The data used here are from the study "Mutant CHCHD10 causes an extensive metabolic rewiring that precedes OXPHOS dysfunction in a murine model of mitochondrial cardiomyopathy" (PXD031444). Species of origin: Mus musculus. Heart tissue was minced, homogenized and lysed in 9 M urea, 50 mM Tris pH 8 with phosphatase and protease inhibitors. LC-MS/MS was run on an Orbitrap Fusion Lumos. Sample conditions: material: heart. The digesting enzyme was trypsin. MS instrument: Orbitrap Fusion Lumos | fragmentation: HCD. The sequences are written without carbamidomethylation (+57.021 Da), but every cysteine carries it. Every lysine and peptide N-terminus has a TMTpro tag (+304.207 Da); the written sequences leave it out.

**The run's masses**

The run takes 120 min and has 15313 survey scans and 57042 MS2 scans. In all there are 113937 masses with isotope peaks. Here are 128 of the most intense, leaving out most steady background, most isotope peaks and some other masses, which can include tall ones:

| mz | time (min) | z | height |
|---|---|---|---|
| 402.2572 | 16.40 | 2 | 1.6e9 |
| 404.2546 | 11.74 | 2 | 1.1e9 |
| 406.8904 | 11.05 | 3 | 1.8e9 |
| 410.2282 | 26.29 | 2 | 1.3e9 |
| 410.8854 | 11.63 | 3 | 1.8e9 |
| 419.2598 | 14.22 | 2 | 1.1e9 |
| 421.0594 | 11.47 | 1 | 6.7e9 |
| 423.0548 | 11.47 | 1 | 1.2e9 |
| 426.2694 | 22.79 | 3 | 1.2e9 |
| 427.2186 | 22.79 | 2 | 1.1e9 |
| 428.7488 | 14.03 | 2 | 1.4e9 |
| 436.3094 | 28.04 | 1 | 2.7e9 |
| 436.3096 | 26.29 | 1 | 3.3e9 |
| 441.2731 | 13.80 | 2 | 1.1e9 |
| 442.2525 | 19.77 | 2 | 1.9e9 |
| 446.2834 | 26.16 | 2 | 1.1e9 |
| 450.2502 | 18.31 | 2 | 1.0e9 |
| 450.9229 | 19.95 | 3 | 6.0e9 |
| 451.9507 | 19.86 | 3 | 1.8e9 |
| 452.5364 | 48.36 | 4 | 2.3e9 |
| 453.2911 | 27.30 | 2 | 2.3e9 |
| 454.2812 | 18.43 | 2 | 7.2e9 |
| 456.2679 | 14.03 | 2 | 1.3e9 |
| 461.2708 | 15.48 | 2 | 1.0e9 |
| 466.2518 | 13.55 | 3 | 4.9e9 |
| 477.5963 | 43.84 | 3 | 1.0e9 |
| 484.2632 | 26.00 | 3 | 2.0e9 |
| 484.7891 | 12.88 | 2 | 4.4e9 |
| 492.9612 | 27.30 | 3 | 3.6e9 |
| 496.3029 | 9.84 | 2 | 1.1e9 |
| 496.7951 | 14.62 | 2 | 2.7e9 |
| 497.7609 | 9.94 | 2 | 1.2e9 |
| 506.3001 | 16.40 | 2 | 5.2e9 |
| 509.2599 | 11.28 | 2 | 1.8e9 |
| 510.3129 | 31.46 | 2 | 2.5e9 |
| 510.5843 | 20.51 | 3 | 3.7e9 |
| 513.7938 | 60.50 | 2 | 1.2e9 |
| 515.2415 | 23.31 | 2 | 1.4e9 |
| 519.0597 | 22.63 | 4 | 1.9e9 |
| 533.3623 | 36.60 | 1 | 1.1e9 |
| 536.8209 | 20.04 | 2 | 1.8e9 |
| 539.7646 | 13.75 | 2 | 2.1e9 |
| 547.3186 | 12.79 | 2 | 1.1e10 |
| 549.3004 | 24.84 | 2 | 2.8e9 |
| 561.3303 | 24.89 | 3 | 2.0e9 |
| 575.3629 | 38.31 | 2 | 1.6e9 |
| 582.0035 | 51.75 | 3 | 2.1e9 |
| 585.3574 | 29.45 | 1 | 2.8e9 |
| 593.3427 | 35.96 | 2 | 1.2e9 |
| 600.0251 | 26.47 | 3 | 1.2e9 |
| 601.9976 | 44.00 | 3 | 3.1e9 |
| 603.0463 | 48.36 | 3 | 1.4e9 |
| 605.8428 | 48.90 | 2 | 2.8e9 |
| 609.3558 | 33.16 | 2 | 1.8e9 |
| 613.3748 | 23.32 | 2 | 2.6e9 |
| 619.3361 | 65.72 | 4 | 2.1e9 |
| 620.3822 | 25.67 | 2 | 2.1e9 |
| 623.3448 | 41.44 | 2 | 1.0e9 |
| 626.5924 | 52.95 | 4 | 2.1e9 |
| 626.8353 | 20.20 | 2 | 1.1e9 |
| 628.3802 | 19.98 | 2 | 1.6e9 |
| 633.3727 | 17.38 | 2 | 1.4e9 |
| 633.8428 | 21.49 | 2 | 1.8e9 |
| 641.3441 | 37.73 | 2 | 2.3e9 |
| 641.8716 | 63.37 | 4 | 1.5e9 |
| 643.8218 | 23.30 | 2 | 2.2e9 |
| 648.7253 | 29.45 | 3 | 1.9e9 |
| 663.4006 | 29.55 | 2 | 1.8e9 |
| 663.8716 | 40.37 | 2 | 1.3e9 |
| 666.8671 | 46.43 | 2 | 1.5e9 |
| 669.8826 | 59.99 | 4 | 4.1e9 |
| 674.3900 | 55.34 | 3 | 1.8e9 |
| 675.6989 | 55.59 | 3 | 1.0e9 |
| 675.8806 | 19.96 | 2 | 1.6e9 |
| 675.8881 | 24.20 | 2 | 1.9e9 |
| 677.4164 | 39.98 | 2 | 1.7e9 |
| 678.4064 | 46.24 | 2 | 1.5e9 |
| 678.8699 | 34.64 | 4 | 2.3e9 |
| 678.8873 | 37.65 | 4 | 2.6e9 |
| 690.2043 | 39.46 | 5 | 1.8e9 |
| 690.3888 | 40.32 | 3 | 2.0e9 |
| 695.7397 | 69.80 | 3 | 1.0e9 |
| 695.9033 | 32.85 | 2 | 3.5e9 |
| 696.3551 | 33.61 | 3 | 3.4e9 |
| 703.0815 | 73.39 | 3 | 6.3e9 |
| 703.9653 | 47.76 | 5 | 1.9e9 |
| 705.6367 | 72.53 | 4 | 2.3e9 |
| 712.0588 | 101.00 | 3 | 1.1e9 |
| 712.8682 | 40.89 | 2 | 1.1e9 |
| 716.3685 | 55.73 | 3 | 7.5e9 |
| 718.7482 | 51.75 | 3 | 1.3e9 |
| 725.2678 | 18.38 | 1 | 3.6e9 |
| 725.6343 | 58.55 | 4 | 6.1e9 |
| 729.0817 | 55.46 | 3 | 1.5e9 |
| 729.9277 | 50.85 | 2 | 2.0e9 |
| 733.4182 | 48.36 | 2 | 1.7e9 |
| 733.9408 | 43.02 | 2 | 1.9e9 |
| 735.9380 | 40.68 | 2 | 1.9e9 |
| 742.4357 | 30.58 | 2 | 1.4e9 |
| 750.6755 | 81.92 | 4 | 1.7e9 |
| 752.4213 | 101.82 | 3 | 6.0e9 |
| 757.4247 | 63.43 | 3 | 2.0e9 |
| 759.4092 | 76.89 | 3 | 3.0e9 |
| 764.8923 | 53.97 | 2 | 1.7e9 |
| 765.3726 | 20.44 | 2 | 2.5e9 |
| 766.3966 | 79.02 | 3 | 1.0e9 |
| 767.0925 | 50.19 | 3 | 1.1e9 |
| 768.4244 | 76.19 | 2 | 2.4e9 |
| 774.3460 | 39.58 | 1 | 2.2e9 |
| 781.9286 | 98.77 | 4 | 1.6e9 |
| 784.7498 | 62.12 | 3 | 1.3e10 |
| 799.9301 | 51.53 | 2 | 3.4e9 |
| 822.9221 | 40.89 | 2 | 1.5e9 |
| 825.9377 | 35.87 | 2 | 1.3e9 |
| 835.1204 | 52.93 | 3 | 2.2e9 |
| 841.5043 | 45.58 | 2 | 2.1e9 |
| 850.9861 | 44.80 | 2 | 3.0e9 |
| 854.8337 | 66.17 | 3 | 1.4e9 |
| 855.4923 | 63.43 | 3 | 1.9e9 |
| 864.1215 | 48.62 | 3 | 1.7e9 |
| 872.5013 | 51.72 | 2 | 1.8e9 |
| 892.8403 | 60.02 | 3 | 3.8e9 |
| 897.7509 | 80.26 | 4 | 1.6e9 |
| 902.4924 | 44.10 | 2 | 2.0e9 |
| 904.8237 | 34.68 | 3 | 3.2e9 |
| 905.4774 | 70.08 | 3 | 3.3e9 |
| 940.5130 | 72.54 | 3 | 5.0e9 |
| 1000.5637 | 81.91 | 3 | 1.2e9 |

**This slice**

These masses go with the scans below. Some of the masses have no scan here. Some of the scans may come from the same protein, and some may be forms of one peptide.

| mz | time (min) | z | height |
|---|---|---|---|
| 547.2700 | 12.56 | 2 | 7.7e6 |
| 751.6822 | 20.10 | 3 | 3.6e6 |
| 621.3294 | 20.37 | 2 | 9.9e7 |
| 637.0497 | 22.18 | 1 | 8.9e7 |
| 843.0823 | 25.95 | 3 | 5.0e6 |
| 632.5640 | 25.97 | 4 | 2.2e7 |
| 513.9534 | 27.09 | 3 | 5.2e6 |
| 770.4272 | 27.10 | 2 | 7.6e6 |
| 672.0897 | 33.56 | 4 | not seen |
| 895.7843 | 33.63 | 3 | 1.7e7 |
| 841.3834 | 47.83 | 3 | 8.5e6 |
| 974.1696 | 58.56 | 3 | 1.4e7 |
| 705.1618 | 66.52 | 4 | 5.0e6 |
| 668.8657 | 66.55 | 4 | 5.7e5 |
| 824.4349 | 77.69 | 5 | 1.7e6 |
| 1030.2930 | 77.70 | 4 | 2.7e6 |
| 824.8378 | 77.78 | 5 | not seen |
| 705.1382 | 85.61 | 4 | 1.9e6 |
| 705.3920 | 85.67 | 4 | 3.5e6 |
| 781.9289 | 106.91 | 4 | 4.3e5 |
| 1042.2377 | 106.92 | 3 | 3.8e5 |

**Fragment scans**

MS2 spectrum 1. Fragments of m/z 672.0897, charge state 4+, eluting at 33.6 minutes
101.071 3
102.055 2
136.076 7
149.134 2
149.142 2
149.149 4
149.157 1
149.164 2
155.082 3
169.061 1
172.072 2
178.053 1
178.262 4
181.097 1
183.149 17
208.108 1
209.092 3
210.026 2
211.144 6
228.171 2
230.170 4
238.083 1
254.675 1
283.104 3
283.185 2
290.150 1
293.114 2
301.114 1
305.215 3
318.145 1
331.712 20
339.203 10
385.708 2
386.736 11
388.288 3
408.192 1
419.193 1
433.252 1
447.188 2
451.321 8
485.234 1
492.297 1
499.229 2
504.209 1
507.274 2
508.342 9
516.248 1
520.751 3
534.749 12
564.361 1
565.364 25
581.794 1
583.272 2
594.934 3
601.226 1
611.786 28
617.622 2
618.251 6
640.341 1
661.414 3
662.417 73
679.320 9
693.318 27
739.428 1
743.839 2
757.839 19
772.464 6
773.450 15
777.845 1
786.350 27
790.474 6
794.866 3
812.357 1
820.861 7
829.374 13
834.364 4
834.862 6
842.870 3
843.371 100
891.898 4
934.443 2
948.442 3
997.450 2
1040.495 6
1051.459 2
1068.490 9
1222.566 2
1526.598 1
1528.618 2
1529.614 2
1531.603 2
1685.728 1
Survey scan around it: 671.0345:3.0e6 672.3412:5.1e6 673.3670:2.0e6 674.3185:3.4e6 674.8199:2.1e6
Proposed sequence: RCESCAPGYEGNPIQPGGK
Certainty: 99%
Annotated peaks: 101.071 = immonium Q, 102.055 = immonium E, 136.076 = immonium Y, 155.082 = PG internal, 172.072 = GN internal, 183.149 = PI-CO internal, 211.144 = PI internal, 254.675 = y2++, 283.104 = EGN-H2O internal, 283.185 = y3++, 293.114 = YE internal, 301.114 = EGN internal, 305.215 = tag ion, 318.145 = PGY internal, 331.712 = y4++, 339.203 = PIQ internal, 447.188 = PGYE internal, 451.321 = y1, 492.297 = y7-NH3++, 499.229 = b5++, 504.209 = PGYEG internal, 508.342 = y2, 534.749 = b6++, 565.364 = y3, 583.272 = b7++, 611.786 = b8++, 618.251 = PGYEGN internal, 662.417 = y4, 693.318 = b9++, 757.839 = b10++, 773.450 = y5-NH3, 786.350 = b11++, 790.474 = y5, 834.364 = b12-H2O++, 834.862 = b12-NH3++, 843.371 = b12++, 891.898 = b13++, 948.442 = b14++, 997.450 = b5, 1040.495 = a6, 1051.459 = b6-NH3, 1068.490 = b6, 1222.566 = b8, 1685.728 = b12

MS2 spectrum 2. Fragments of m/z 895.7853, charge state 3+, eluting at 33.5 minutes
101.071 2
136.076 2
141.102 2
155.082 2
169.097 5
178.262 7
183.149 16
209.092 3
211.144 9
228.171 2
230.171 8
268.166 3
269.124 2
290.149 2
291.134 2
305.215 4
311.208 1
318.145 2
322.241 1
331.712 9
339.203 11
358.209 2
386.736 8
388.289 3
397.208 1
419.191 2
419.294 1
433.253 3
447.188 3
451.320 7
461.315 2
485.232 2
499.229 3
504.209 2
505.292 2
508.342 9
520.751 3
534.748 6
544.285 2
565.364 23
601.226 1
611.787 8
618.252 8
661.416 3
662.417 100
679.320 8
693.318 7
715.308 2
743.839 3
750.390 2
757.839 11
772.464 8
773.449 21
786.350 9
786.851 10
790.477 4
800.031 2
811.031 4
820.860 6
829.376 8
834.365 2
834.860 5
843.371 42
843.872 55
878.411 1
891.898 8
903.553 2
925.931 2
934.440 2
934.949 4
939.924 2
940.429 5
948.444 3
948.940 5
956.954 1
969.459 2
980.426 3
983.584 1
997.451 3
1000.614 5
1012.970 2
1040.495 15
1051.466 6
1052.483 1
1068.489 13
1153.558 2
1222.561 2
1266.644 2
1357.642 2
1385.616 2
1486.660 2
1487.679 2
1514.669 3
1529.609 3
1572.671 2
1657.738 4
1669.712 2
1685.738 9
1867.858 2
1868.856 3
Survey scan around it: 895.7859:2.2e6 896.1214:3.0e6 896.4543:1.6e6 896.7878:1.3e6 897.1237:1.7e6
The same neutral mass as scan 1, at another charge and at about the same time. Shared peaks include scan 1's b13++, b14++, y1, y2, y3, y4, y4++ and y5.
Proposed sequence: RCESCAPGYEGNPIQPGGK
Certainty: 99%
Annotated peaks: 101.071 = immonium Q, 136.076 = immonium Y, 141.102 = AP-CO internal, 155.082 = PG internal, 169.097 = AP internal, 183.149 = PI-CO internal, 211.144 = PI internal, 269.124 = GNP internal, 305.215 = tag ion, 318.145 = PGY internal, 331.712 = y4++, 339.203 = PIQ internal, 447.188 = PGYE internal, 451.320 = y1, 461.315 = b1, 499.229 = b5++, 504.209 = PGYEG internal, 508.342 = y2, 534.748 = b6++, 565.364 = y3, 611.787 = b8++, 618.252 = PGYEGN internal, 662.417 = y4, 693.318 = b9++, 750.390 = b3, 757.839 = b10++, 773.449 = y5-NH3, 786.350 = b11++, 786.851 = b11++ isotope, 790.477 = y5, 834.365 = b12-H2O++, 834.860 = b12-NH3++, 843.371 = b12++, 843.872 = b12++ isotope, 891.898 = b13++, 903.553 = y6, 939.924 = b14-NH3++, 948.444 = b14++, 948.940 = b14++ isotope, 969.459 = a5, 980.426 = b5-NH3, 983.584 = y7-NH3, 997.451 = b5, 1000.614 = y7, 1040.495 = a6, 1051.466 = b6-NH3, 1052.483 = b16-NH3++, 1068.489 = b6, 1222.561 = b8, 1385.616 = b9, 1514.669 = b10, 1657.738 = a12, 1685.738 = b12

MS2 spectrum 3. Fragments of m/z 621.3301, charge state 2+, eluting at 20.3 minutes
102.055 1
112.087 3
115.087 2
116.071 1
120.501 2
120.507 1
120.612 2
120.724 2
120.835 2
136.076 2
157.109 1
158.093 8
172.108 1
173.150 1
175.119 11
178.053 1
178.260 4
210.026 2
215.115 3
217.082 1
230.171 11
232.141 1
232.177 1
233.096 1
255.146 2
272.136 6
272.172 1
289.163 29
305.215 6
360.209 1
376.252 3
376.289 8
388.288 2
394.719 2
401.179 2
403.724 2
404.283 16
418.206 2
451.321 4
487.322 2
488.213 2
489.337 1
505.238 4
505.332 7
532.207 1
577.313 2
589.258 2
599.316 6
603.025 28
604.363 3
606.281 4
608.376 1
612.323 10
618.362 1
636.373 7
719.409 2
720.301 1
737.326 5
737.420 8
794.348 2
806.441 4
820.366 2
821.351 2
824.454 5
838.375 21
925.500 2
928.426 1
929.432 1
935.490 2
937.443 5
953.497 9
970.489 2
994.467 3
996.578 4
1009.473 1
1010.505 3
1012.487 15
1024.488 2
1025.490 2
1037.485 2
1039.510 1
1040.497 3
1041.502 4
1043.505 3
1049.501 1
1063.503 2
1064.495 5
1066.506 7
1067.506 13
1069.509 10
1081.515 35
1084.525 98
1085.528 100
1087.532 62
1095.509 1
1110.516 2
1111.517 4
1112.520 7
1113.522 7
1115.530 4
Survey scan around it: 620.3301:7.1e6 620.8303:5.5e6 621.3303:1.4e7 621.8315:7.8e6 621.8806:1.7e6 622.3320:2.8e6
Proposed sequence: VTMTSEGGR
Certainty: 99%
Annotated peaks: 102.055 = immonium E, 112.087 = immonium R-NH3, 157.109 = y1-H2O, 158.093 = y1-NH3, 175.119 = y1, 215.115 = y2-NH3, 232.141 = y2, 272.136 = y3-NH3, 289.163 = y3, 305.215 = tag ion, 376.289 = a1, 401.179 = y4-NH3, 404.283 = b1, 418.206 = y4, 487.322 = b2-H2O, 488.213 = y5-NH3, 505.238 = y5, 505.332 = b2, 589.258 = y6-NH3, 606.281 = y6, 608.376 = a3, 612.323 = prec-H2O++, 618.362 = b3-H2O, 636.373 = b3, 719.409 = b4-H2O, 720.301 = y7-NH3, 737.326 = y7, 737.420 = b4, 806.441 = b5-H2O, 820.366 = y8-H2O, 821.351 = y8-NH3, 824.454 = b5, 838.375 = y8, 925.500 = a6, 935.490 = b6-H2O, 953.497 = b6

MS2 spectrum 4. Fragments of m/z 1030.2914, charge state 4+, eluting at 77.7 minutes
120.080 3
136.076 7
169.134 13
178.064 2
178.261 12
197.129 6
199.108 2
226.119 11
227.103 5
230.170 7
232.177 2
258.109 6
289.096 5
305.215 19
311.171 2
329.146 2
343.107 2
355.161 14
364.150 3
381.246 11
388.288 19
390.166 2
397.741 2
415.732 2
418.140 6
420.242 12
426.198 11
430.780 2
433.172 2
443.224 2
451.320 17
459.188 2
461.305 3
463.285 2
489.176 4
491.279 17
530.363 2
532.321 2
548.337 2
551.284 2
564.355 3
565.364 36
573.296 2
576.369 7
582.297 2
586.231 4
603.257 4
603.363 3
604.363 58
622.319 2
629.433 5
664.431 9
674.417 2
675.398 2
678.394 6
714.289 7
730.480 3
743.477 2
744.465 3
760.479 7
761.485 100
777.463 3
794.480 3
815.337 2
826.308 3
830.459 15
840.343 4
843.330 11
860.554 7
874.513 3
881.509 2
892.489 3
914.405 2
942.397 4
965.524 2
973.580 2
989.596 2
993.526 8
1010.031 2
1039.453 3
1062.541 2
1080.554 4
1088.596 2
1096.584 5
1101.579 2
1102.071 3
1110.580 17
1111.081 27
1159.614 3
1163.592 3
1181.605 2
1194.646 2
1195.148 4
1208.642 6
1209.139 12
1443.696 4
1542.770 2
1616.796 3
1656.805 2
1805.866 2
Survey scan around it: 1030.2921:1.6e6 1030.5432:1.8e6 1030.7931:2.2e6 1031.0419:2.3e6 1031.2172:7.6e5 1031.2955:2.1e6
Proposed sequence: DALPEYSTFDVNMKPVPQEACQEVPVNK
Certainty: 99%
Annotated peaks: 120.080 = immonium F, 136.076 = immonium Y, 169.134 = PV-CO internal, 197.129 = PV internal, 199.108 = PE-CO internal, 226.119 = PQ internal, 227.103 = PE internal, 258.109 = QE internal, 289.096 = CQ internal, 305.215 = tag ion, 311.171 = PVN internal, 329.146 = DVN internal, 355.161 = PQE internal, 364.150 = TFD internal, 381.246 = y4++, 390.166 = PEY internal, 418.140 = CQE internal, 420.242 = b1, 426.198 = PQEA internal, 430.780 = y5++, 451.320 = y1, 463.285 = a2, 489.176 = QEAC internal, 491.279 = b2, 530.363 = KP internal, 548.337 = y2-NH3, 551.284 = PVPQE internal, 564.355 = MK internal, 565.364 = y2, 576.369 = a3, 586.231 = PQEAC internal, 604.363 = b3, 622.319 = PVPQEA internal, 629.433 = KPV internal, 664.431 = y3, 678.394 = NMK internal, 714.289 = PQEACQ internal, 743.477 = y4-H2O, 744.465 = y4-NH3, 761.485 = y4, 777.463 = VNMK internal, 830.459 = b5, 860.554 = y5, 892.489 = y18+++, 965.524 = a6, 989.596 = y6, 993.526 = b6, 1062.541 = b7-H2O, 1080.554 = b7, 1101.579 = b14-H2O++, 1102.071 = b14-NH3++, 1110.580 = b14++, 1111.081 = b14++ isotope, 1163.592 = b8-H2O, 1181.605 = b8, 1208.642 = b16++, 1209.139 = b16++ isotope, 1443.696 = b10, 1542.770 = b11, 1656.805 = b12

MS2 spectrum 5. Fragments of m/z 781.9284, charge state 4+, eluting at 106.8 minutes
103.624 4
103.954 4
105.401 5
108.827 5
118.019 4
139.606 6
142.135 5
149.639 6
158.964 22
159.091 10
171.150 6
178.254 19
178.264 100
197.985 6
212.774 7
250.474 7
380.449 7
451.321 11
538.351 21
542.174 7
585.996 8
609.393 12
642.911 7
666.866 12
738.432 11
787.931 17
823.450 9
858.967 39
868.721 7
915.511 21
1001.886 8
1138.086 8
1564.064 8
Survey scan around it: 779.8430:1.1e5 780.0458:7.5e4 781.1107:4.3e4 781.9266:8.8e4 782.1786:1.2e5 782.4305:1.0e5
Proposed sequence: EYDTSKIEAALWEEIEASK
Certainty: 99%
Annotated peaks: 159.091 = immonium W, 451.321 = y1, 538.351 = y2, 609.393 = y3, 666.866 = b6++, 738.432 = y4, 787.931 = b8++, 823.450 = b9++, 858.967 = b10++, 915.511 = b11++

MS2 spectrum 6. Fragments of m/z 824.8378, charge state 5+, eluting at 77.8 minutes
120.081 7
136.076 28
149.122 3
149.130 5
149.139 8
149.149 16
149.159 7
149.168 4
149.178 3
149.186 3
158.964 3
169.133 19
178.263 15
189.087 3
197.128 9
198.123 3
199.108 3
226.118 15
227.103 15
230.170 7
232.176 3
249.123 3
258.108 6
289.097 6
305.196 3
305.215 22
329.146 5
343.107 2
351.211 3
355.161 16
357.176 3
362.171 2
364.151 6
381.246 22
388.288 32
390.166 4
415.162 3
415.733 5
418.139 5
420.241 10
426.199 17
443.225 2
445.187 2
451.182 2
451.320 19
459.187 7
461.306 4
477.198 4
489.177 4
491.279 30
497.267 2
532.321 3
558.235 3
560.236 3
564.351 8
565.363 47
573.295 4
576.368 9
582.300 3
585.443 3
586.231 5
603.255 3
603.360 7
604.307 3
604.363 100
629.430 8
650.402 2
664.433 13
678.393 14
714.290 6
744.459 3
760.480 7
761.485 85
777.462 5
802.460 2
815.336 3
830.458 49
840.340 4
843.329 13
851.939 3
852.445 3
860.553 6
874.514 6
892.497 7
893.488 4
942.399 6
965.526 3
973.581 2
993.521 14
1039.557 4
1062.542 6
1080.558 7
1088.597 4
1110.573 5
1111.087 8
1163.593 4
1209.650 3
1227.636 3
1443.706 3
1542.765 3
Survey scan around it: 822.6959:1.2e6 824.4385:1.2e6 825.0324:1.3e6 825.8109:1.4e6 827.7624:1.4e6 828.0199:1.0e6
Proposed sequence: DALPEYSTFDVNMKPVPQEACQEVPVNK selected as M+2
Certainty: 98%
Annotated peaks: 120.081 = immonium F, 136.076 = immonium Y, 169.133 = PV-CO internal, 189.087 = ST internal, 197.128 = PV internal, 198.123 = PQ-CO internal, 199.108 = PE-CO internal, 226.118 = PQ internal, 227.103 = PE internal, 249.123 = TF internal, 258.108 = QE internal, 289.097 = CQ internal, 305.215 = tag ion, 329.146 = DVN internal, 355.161 = PQE internal, 357.176 = QEV internal, 362.171 = FDV internal, 364.151 = TFD internal, 381.246 = y4++, 390.166 = PEY internal, 418.139 = CQE internal, 420.241 = b1, 426.199 = PQEA internal, 451.182 = STFD internal, 451.320 = y1, 477.198 = PEYS internal, 489.177 = QEAC internal, 491.279 = b2, 564.351 = MK internal, 565.363 = y2, 576.368 = a3, 586.231 = PQEAC internal, 604.363 = b3, 629.430 = KPV internal, 664.433 = y3, 678.393 = NMK internal, 714.290 = PQEACQ internal, 744.459 = y4-NH3, 761.485 = y4, 777.462 = VNMK internal, 802.460 = a5, 830.458 = b5, 851.939 = y12++, 852.445 = y12++ isotope, 860.553 = y5, 892.497 = y18+++, 965.526 = a6, 993.521 = b6, 1062.542 = b7-H2O, 1080.558 = b7, 1110.573 = b14++, 1163.593 = b8-H2O, 1443.706 = b10, 1542.765 = b11

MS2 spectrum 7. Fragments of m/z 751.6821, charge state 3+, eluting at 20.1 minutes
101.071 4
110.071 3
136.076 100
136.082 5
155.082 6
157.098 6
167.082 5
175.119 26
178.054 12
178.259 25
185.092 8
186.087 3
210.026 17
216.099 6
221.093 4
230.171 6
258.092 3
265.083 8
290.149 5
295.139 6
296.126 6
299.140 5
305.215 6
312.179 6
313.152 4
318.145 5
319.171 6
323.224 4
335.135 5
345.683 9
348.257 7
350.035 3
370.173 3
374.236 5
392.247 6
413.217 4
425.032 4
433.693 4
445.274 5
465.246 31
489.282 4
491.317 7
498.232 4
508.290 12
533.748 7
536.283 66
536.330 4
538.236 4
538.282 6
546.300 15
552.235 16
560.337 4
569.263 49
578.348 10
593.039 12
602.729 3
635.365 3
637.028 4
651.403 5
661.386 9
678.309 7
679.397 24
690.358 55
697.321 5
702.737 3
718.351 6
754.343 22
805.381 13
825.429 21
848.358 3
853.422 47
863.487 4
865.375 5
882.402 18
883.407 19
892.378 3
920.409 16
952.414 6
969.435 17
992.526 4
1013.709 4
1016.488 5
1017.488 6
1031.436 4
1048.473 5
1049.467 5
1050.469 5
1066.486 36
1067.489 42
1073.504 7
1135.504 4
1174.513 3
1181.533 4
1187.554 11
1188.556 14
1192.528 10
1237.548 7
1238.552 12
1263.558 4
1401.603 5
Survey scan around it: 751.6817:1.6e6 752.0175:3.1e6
Proposed sequence: CAPGYYGNPSQGQPCHR
Certainty: 99%
Annotated peaks: 101.071 = immonium Q, 110.071 = immonium H, 136.076 = immonium Y, 155.082 = PG internal, 157.098 = PS-CO internal, 167.082 = PS-H2O internal, 175.119 = y1, 185.092 = PS internal, 186.087 = QG internal, 216.099 = SQ internal, 221.093 = GY internal, 258.092 = PC internal, 295.139 = PSQ-H2O internal, 305.215 = tag ion, 312.179 = y2, 313.152 = PSQ internal, 318.145 = PGY internal, 335.135 = YGN internal, 370.173 = PSQG internal, 465.246 = b1, 498.232 = PSQGQ internal, 508.290 = a2, 533.748 = y9++, 536.283 = b2, 552.235 = y4-NH3, 569.263 = y4, 690.358 = b4, 697.321 = y5, 754.343 = y6, 825.429 = a5, 853.422 = b5, 865.375 = y7-NH3, 882.402 = y7, 883.407 = y7 isotope, 952.414 = y8-NH3, 969.435 = y8, 1016.488 = b6, 1017.488 = b6 isotope, 1048.473 = y9-H2O, 1049.467 = y9-NH3, 1050.469 = y9-NH3 isotope, 1066.486 = y9, 1067.489 = y9 isotope, 1073.504 = b7, 1187.554 = b8, 1188.556 = b8 isotope, 1237.548 = y11

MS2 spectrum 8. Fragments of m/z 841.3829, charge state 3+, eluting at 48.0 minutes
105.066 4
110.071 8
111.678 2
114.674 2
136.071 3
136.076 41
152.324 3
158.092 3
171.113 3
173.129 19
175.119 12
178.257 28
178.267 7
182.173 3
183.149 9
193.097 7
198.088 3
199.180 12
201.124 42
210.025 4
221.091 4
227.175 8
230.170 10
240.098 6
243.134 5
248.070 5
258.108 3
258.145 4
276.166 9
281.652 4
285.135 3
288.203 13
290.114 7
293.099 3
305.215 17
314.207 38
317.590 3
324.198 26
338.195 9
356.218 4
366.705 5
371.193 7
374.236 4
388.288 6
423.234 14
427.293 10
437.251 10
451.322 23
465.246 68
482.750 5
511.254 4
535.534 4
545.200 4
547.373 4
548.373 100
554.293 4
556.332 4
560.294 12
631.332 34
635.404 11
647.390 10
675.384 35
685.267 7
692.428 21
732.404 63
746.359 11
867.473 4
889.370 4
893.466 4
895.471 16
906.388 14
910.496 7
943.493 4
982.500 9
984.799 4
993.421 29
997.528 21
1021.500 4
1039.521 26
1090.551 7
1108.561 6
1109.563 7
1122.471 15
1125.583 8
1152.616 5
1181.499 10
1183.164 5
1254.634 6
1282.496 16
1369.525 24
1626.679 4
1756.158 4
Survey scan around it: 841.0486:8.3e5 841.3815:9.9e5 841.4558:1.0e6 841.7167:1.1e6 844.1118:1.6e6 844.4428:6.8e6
Proposed sequence: CPIGYSGLSCESCDAHFTR selected as M+1
Certainty: 99%
Annotated peaks: 110.071 = immonium H, 136.076 = immonium Y, 158.092 = y1-NH3, 171.113 = IG internal, 173.129 = LS-CO internal, 175.119 = y1, 193.097 = GY-CO internal, 201.124 = LS internal, 221.091 = GY internal, 248.070 = SC internal, 258.145 = SGL internal, 276.166 = y2, 285.135 = HF internal, 305.215 = tag ion, 423.234 = y3, 437.251 = a1, 465.246 = b1, 560.294 = y4, 631.332 = y5, 647.390 = a3, 675.384 = b3, 685.267 = y11++, 732.404 = b4, 746.359 = y6, 867.473 = a5, 889.370 = y7-NH3, 895.471 = b5, 906.388 = y7, 982.500 = b6, 993.421 = y8, 1021.500 = b7-H2O, 1039.521 = b7, 1122.471 = y9, 1152.616 = b8, 1282.496 = y10, 1369.525 = y11, 1626.679 = y14

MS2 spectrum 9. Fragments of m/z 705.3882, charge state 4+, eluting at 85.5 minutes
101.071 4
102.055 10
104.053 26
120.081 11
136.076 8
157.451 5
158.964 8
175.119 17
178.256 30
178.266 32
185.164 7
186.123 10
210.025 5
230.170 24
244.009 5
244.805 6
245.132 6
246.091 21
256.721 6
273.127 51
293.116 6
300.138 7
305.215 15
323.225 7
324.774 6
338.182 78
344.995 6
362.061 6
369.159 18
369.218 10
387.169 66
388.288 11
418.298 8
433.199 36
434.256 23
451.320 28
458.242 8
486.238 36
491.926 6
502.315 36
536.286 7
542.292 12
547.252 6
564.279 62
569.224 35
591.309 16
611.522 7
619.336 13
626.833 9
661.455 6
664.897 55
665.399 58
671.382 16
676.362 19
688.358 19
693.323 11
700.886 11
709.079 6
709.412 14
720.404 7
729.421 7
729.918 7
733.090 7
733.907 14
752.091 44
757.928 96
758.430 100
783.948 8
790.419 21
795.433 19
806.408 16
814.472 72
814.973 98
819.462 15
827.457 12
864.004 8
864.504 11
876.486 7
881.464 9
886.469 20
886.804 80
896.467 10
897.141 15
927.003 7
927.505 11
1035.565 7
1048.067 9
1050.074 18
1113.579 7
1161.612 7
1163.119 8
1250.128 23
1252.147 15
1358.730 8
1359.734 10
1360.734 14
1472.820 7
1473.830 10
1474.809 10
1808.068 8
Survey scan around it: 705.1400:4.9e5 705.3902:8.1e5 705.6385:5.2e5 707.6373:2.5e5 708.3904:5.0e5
Proposed sequence: EFREVSEAVVEKLEPEYR selected as M+1
Certainty: 99%
Annotated peaks: 102.055 = immonium E, 120.081 = immonium F, 136.076 = immonium Y, 175.119 = y1, 305.215 = tag ion, 338.182 = y2, 369.218 = b3++, 434.256 = b1, 547.252 = y4-NH3, 564.279 = y4, 591.309 = b7++, 626.833 = b8++, 671.382 = b12+++, 676.362 = b9++, 693.323 = y5, 700.886 = prec-NH3++++, 709.079 = b13+++, 709.412 = b13+++ isotope, 720.404 = b3-NH3, 733.907 = y9++, 752.091 = b14+++, 790.419 = b11++, 795.433 = y17+++, 806.408 = y6, 827.457 = b16+++, 927.003 = y13++, 927.505 = y13++ isotope

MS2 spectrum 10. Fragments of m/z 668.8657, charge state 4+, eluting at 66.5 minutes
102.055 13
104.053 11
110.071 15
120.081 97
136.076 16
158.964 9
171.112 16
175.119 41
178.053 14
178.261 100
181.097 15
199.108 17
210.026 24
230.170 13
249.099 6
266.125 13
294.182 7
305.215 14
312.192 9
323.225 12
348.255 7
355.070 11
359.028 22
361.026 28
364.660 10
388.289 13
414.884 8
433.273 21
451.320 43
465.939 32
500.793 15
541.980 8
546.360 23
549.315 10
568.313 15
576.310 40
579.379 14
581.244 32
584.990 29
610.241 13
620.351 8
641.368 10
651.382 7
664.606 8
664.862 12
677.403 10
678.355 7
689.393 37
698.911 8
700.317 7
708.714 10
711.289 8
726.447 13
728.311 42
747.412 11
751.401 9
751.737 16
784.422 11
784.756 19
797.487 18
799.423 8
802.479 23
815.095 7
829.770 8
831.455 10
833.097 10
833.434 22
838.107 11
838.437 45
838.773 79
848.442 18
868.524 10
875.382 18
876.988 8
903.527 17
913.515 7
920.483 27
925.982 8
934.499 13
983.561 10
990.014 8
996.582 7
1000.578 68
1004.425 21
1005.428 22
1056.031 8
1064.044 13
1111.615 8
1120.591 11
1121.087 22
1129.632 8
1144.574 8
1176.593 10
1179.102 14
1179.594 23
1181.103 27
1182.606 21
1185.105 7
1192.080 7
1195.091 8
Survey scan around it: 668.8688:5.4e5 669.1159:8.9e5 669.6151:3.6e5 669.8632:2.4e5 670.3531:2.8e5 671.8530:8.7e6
Proposed sequence: QLMQDELDRKEEQVFR
Certainty: 99%
Annotated peaks: 102.055 = immonium E, 104.053 = immonium M, 120.081 = immonium F, 175.119 = y1, 305.215 = tag ion, 433.273 = b1, 465.939 = y8+++, 541.980 = y10+++, 546.360 = b2, 549.315 = y4, 584.990 = y11+++, 620.351 = y7++, 664.606 = prec-NH3++++, 664.862 = prec-NH3++++ isotope, 677.403 = b3, 678.355 = y5, 689.393 = y8-H2O++, 708.714 = b12+++, 747.412 = y9-NH3++, 751.401 = b13+++, 751.737 = b13+++ isotope, 784.422 = b14+++, 784.756 = b14+++ isotope, 876.988 = y11++, 920.483 = b5, 925.982 = y12-NH3++, 934.499 = y12++, 990.014 = y13-NH3++, 1064.044 = y14++, 1120.591 = y15++, 1121.087 = y15++ isotope

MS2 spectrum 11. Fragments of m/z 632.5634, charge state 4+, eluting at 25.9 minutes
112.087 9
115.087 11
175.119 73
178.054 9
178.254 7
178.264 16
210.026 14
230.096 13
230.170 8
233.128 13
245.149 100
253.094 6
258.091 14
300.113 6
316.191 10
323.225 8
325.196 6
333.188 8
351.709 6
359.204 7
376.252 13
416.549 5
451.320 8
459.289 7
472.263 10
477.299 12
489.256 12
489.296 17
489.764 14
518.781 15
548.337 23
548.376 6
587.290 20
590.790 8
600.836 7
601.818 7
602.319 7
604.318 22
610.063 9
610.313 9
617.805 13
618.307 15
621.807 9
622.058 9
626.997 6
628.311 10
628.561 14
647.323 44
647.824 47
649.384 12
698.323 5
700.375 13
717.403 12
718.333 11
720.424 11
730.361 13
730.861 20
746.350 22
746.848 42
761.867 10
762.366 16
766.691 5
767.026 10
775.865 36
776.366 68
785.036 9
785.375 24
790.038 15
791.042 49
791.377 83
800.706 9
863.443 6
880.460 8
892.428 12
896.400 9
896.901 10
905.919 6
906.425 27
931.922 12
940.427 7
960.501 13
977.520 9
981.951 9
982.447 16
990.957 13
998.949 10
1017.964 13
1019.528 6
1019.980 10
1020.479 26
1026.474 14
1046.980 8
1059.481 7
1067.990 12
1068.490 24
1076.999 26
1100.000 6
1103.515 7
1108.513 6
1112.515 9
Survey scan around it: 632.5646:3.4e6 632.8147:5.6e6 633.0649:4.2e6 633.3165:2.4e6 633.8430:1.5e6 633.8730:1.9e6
Proposed sequence: ATATACRPCPCPYIDASRR
Certainty: 99%
Annotated peaks: 112.087 = immonium R-NH3, 175.119 = y1, 245.149 = y4++, 359.204 = y6++, 376.252 = b1, 459.289 = b2-H2O, 472.263 = y4-NH3, 477.299 = b2, 518.781 = b7++, 548.337 = b3, 587.290 = y5-NH3, 604.318 = y5, 617.805 = y10++, 618.307 = y10++ isotope, 628.311 = prec-NH3++++, 628.561 = prec-NH3++++ isotope, 647.323 = b9++, 647.824 = b9++ isotope, 649.384 = b4, 700.375 = y6-NH3, 717.403 = y6, 720.424 = b5, 746.350 = y12++, 775.865 = b11++, 863.443 = y7-NH3, 880.460 = b6, 905.919 = b13++, 960.501 = y8-NH3, 977.520 = y8, 981.951 = y16-NH3++, 982.447 = y16-NH3++ isotope, 1019.528 = b7-NH3, 1019.980 = b15++, 1046.980 = b16-NH3++, 1067.990 = y18-NH3++, 1068.490 = y18-NH3++ isotope

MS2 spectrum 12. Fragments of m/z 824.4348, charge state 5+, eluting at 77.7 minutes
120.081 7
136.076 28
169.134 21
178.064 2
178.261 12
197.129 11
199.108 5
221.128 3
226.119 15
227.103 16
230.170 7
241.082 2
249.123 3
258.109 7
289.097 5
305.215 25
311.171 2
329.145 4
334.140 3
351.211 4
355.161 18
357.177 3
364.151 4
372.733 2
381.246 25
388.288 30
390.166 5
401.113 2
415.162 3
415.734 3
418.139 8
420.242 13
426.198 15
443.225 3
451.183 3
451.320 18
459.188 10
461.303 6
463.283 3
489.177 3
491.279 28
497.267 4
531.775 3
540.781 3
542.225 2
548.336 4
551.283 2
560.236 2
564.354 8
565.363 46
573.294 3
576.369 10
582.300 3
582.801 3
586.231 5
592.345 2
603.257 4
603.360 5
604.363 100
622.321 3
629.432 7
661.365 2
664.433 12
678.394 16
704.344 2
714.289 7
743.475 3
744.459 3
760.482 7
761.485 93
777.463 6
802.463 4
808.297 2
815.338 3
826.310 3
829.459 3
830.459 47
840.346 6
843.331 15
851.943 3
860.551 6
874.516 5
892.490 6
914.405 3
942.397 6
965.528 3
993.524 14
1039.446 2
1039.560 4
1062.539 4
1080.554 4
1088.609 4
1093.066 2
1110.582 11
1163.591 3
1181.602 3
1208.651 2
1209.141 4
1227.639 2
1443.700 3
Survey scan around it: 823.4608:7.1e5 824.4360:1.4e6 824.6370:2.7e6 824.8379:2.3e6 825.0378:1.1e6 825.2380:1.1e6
The same neutral mass as scan 4, at another charge and at about the same time. Shared peaks include scan 4's b16++, y1, y2, y3, y4, y4++, y5 and y18+++.
Proposed sequence: DALPEYSTFDVNMKPVPQEACQEVPVNK
Certainty: 99%
Annotated peaks: 120.081 = immonium F, 136.076 = immonium Y, 169.134 = PV-CO internal, 197.129 = PV internal, 199.108 = PE-CO internal, 221.128 = TF-CO internal, 226.119 = PQ internal, 227.103 = PE internal, 249.123 = TF internal, 258.109 = QE internal, 289.097 = CQ internal, 305.215 = tag ion, 311.171 = PVN internal, 329.145 = DVN internal, 355.161 = PQE internal, 357.177 = QEV internal, 364.151 = TFD internal, 372.733 = y4-NH3++, 381.246 = y4++, 390.166 = PEY internal, 418.139 = CQE internal, 420.242 = b1, 426.198 = PQEA internal, 451.183 = STFD internal, 451.320 = y1, 463.283 = a2, 489.177 = QEAC internal, 491.279 = b2, 548.336 = y2-NH3, 551.283 = PVPQE internal, 564.354 = MK internal, 565.363 = y2, 576.369 = a3, 586.231 = PQEAC internal, 604.363 = b3, 622.321 = PVPQEA internal, 629.432 = KPV internal, 664.433 = y3, 678.394 = NMK internal, 714.289 = PQEACQ internal, 743.475 = y4-H2O, 744.459 = y4-NH3, 761.485 = y4, 777.463 = VNMK internal, 802.463 = a5, 830.459 = b5, 851.943 = y12++, 860.551 = y5, 892.490 = y18+++, 965.528 = a6, 993.524 = b6, 1062.539 = b7-H2O, 1080.554 = b7, 1110.582 = b14++, 1163.591 = b8-H2O, 1181.602 = b8, 1208.651 = b16++, 1443.700 = b10

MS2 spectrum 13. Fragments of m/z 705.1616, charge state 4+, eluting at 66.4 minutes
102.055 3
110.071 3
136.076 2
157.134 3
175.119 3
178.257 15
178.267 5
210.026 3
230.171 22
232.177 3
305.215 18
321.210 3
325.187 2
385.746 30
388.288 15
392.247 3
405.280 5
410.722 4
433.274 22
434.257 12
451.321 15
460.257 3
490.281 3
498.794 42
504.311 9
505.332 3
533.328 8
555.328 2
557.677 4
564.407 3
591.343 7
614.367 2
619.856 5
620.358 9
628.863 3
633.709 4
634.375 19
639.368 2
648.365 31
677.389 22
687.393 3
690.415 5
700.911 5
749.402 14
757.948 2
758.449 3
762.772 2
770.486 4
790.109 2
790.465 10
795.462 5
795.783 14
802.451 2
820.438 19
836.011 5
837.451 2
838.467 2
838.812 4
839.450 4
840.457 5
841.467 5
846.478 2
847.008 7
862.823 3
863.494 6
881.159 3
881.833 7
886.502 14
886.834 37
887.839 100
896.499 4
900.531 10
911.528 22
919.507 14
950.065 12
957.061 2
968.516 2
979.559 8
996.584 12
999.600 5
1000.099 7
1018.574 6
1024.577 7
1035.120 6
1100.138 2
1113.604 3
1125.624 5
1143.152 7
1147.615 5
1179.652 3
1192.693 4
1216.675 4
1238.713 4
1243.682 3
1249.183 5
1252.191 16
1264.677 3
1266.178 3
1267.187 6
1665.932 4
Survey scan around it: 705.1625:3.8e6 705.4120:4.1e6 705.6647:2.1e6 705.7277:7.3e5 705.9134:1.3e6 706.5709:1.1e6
Proposed sequence: EVSEAVVEKLEPEYRK
Certainty: 99%
Annotated peaks: 102.055 = immonium E, 136.076 = immonium Y, 305.215 = tag ion, 385.746 = y3++, 434.257 = b1, 451.321 = y1, 490.281 = y5-NH3++, 498.794 = y5++, 505.332 = a2, 533.328 = b2, 557.677 = y8+++, 619.856 = y7++, 620.358 = b3, 633.709 = y10+++, 690.415 = y12+++, 700.911 = prec-NH3++++, 749.402 = b4, 770.486 = y3, 790.465 = b9++, 795.462 = y15+++, 820.438 = b5, 836.011 = y8++, 847.008 = b10++, 900.531 = y9++, 911.528 = b11++, 919.507 = b6, 950.065 = y10++, 979.559 = y5-NH3, 996.584 = y5, 999.600 = y11++, 1000.099 = y11++ isotope, 1018.574 = b7, 1024.577 = b13++, 1035.120 = y12++, 1125.624 = y6, 1143.152 = y14++, 1147.615 = b8, 1192.693 = y15++, 1238.713 = y7

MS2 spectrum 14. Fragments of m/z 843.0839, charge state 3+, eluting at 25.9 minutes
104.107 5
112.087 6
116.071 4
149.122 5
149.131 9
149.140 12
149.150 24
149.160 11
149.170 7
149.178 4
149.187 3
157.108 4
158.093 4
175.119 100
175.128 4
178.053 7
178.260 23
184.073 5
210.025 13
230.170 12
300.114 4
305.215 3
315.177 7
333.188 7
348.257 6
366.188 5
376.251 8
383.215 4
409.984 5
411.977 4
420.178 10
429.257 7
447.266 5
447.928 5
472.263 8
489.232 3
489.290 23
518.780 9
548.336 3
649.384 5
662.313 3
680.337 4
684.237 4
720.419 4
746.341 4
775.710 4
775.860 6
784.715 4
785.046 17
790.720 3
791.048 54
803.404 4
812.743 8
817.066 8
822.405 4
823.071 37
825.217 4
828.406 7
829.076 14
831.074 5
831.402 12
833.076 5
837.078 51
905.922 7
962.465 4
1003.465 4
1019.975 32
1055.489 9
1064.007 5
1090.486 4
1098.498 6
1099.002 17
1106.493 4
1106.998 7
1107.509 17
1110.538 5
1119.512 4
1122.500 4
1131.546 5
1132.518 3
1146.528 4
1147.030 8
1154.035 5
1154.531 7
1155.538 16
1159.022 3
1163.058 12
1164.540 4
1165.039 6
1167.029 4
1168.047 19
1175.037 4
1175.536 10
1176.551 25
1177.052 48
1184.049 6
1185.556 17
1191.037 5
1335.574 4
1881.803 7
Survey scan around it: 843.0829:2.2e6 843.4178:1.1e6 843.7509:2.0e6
The same neutral mass as scan 11, in a different charge state and at about the same time. Shared peaks include scan 11's b4, b5, b7++, b11++, b13++, b15++, y1 and y12++.
Proposed sequence: ATATACRPCPCPYIDASRR
Certainty: 99%
Annotated peaks: 112.087 = immonium R-NH3, 157.108 = y1-H2O, 158.093 = y1-NH3, 175.119 = y1, 305.215 = tag ion, 315.177 = ASR internal, 348.257 = a1, 376.251 = b1, 472.263 = y4-NH3, 489.232 = PYID internal, 489.290 = y4, 518.780 = b7++, 548.336 = b3, 649.384 = b4, 720.419 = b5, 746.341 = y12++, 775.860 = b11++, 837.078 = prec-H2O+++, 905.922 = b13++, 962.465 = b14++, 1019.975 = b15++, 1055.489 = b16++, 1090.486 = b17-NH3++, 1099.002 = b17++, 1168.047 = b18-H2O++, 1177.052 = b18++

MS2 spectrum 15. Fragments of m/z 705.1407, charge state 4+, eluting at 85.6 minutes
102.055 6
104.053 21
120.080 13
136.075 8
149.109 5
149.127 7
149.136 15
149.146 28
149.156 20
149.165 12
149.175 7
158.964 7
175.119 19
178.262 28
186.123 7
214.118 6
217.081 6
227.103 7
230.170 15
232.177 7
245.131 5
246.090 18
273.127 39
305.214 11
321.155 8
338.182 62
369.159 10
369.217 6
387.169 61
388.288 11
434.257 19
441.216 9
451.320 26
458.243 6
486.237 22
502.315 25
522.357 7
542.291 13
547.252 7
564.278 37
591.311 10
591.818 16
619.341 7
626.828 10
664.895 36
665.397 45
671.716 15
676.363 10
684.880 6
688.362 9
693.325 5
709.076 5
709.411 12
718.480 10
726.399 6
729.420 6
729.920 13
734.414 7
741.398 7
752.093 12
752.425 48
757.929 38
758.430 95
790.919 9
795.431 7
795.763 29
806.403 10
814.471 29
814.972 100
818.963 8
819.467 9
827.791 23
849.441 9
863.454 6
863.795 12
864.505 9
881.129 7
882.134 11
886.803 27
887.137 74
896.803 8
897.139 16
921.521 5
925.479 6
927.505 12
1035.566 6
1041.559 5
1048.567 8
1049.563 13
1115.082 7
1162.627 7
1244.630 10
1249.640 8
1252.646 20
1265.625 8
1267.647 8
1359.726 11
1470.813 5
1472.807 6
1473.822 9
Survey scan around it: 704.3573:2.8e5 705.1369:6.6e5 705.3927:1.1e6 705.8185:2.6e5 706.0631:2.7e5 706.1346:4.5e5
Proposed sequence: EFREVSEAVVEKLEPEYR
Certainty: 99%
Annotated peaks: 102.055 = immonium E, 120.080 = immonium F, 136.075 = immonium Y, 175.119 = y1, 305.214 = tag ion, 321.155 = y2-NH3, 338.182 = y2, 369.217 = b3++, 434.257 = b1, 547.252 = y4-NH3, 564.278 = y4, 591.311 = b7++, 626.828 = b8++, 676.363 = b9++, 693.325 = y5, 709.076 = b13+++, 709.411 = b13+++ isotope, 752.093 = b14+++, 795.431 = y17+++, 806.403 = y6, 818.963 = y11++, 819.467 = y11++ isotope, 849.441 = b4-NH3, 1252.646 = b8

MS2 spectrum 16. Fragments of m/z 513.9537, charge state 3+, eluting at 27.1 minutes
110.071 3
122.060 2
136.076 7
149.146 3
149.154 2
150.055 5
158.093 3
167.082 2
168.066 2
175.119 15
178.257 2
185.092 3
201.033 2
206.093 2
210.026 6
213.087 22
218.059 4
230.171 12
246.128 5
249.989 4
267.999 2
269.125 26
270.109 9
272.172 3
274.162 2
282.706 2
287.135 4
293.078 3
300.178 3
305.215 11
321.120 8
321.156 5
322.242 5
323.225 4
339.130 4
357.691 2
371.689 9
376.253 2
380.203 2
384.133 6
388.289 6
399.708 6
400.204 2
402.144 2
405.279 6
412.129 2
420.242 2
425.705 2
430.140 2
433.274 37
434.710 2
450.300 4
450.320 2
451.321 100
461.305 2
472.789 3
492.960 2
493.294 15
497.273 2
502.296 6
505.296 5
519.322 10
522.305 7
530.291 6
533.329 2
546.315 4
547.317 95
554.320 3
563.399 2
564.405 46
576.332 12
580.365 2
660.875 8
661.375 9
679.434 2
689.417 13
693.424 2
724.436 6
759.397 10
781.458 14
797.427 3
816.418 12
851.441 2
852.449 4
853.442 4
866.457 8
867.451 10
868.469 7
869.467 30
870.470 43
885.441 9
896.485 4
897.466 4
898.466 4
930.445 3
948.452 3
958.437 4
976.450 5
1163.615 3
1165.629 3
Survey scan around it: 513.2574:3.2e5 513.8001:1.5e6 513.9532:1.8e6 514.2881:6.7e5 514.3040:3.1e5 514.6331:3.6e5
Proposed sequence: QNPDGCLK
Certainty: 99%
Annotated peaks: 185.092 = PD-CO internal, 213.087 = PD internal, 218.059 = GC internal, 270.109 = PDG internal, 282.706 = y2++, 305.215 = tag ion, 405.279 = a1, 430.140 = PDGC internal, 433.274 = b1, 451.321 = y1, 497.273 = y6++, 519.322 = a2, 530.291 = b2-NH3, 547.317 = b2, 564.405 = y2, 724.436 = y3, 759.397 = b4, 781.458 = y4, 816.418 = b5, 896.485 = y5, 948.452 = a6, 958.437 = b6-H2O, 976.450 = b6

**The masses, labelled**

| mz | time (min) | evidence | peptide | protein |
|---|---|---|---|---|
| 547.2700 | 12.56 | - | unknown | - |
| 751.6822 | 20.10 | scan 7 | CAPGYYGNPSQGQPCHR | Hspg2 |
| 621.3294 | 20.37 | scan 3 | VTMTSEGGR | Hspg2 |
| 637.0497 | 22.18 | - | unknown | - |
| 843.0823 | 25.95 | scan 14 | ATATACRPCPCPYIDASRR | Hspg2 |
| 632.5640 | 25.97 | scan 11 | ATATACRPCPCPYIDASRR | Hspg2 |
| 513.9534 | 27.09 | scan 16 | QNPDGCLK | Hspg2 |
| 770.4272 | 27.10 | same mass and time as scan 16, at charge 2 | QNPDGCLK | Hspg2 |
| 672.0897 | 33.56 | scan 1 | RCESCAPGYEGNPIQPGGK | Hspg2 |
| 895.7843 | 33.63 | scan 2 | RCESCAPGYEGNPIQPGGK | Hspg2 |
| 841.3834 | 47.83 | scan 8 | CPIGYSGLSCESCDAHFTR selected as M+1 | Hspg2 |
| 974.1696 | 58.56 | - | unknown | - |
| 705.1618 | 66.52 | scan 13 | EVSEAVVEKLEPEYRK | Hspg2 |
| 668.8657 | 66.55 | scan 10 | QLMQDELDRKEEQVFR | Myo5a |
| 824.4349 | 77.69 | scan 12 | DALPEYSTFDVNMKPVPQEACQEVPVNK | Mrpl19 |
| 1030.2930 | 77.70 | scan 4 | DALPEYSTFDVNMKPVPQEACQEVPVNK | Mrpl19 |
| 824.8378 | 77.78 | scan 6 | DALPEYSTFDVNMKPVPQEACQEVPVNK selected as M+2 | Mrpl19 |
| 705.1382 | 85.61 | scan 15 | EFREVSEAVVEKLEPEYR | Hspg2 |
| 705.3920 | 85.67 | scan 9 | EFREVSEAVVEKLEPEYR selected as M+1 | Hspg2 |
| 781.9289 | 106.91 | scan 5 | EYDTSKIEAALWEEIEASK | Mrpl19 |
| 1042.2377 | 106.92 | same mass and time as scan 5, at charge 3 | EYDTSKIEAALWEEIEASK | Mrpl19 |

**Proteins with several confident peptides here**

- Scans 1, 2, 3, 7, 8, 9, 11, 13, 14, 15 and 16: 8 peptides of Basement membrane-specific heparan sulfate proteoglycan core protein (Hspg2, E9PZ16). These scans cover residues 107-125, 453-461, 733-751, 806-824, 850-868, 916-923 and 1249-1265 of its 4383 residues.
- Scans 4, 5, 6 and 12: 2 peptides of Large ribosomal subunit protein bL19m (Mrpl19, Q9D338). These scans cover residues 192-219 and 272-290 of its 292 residues.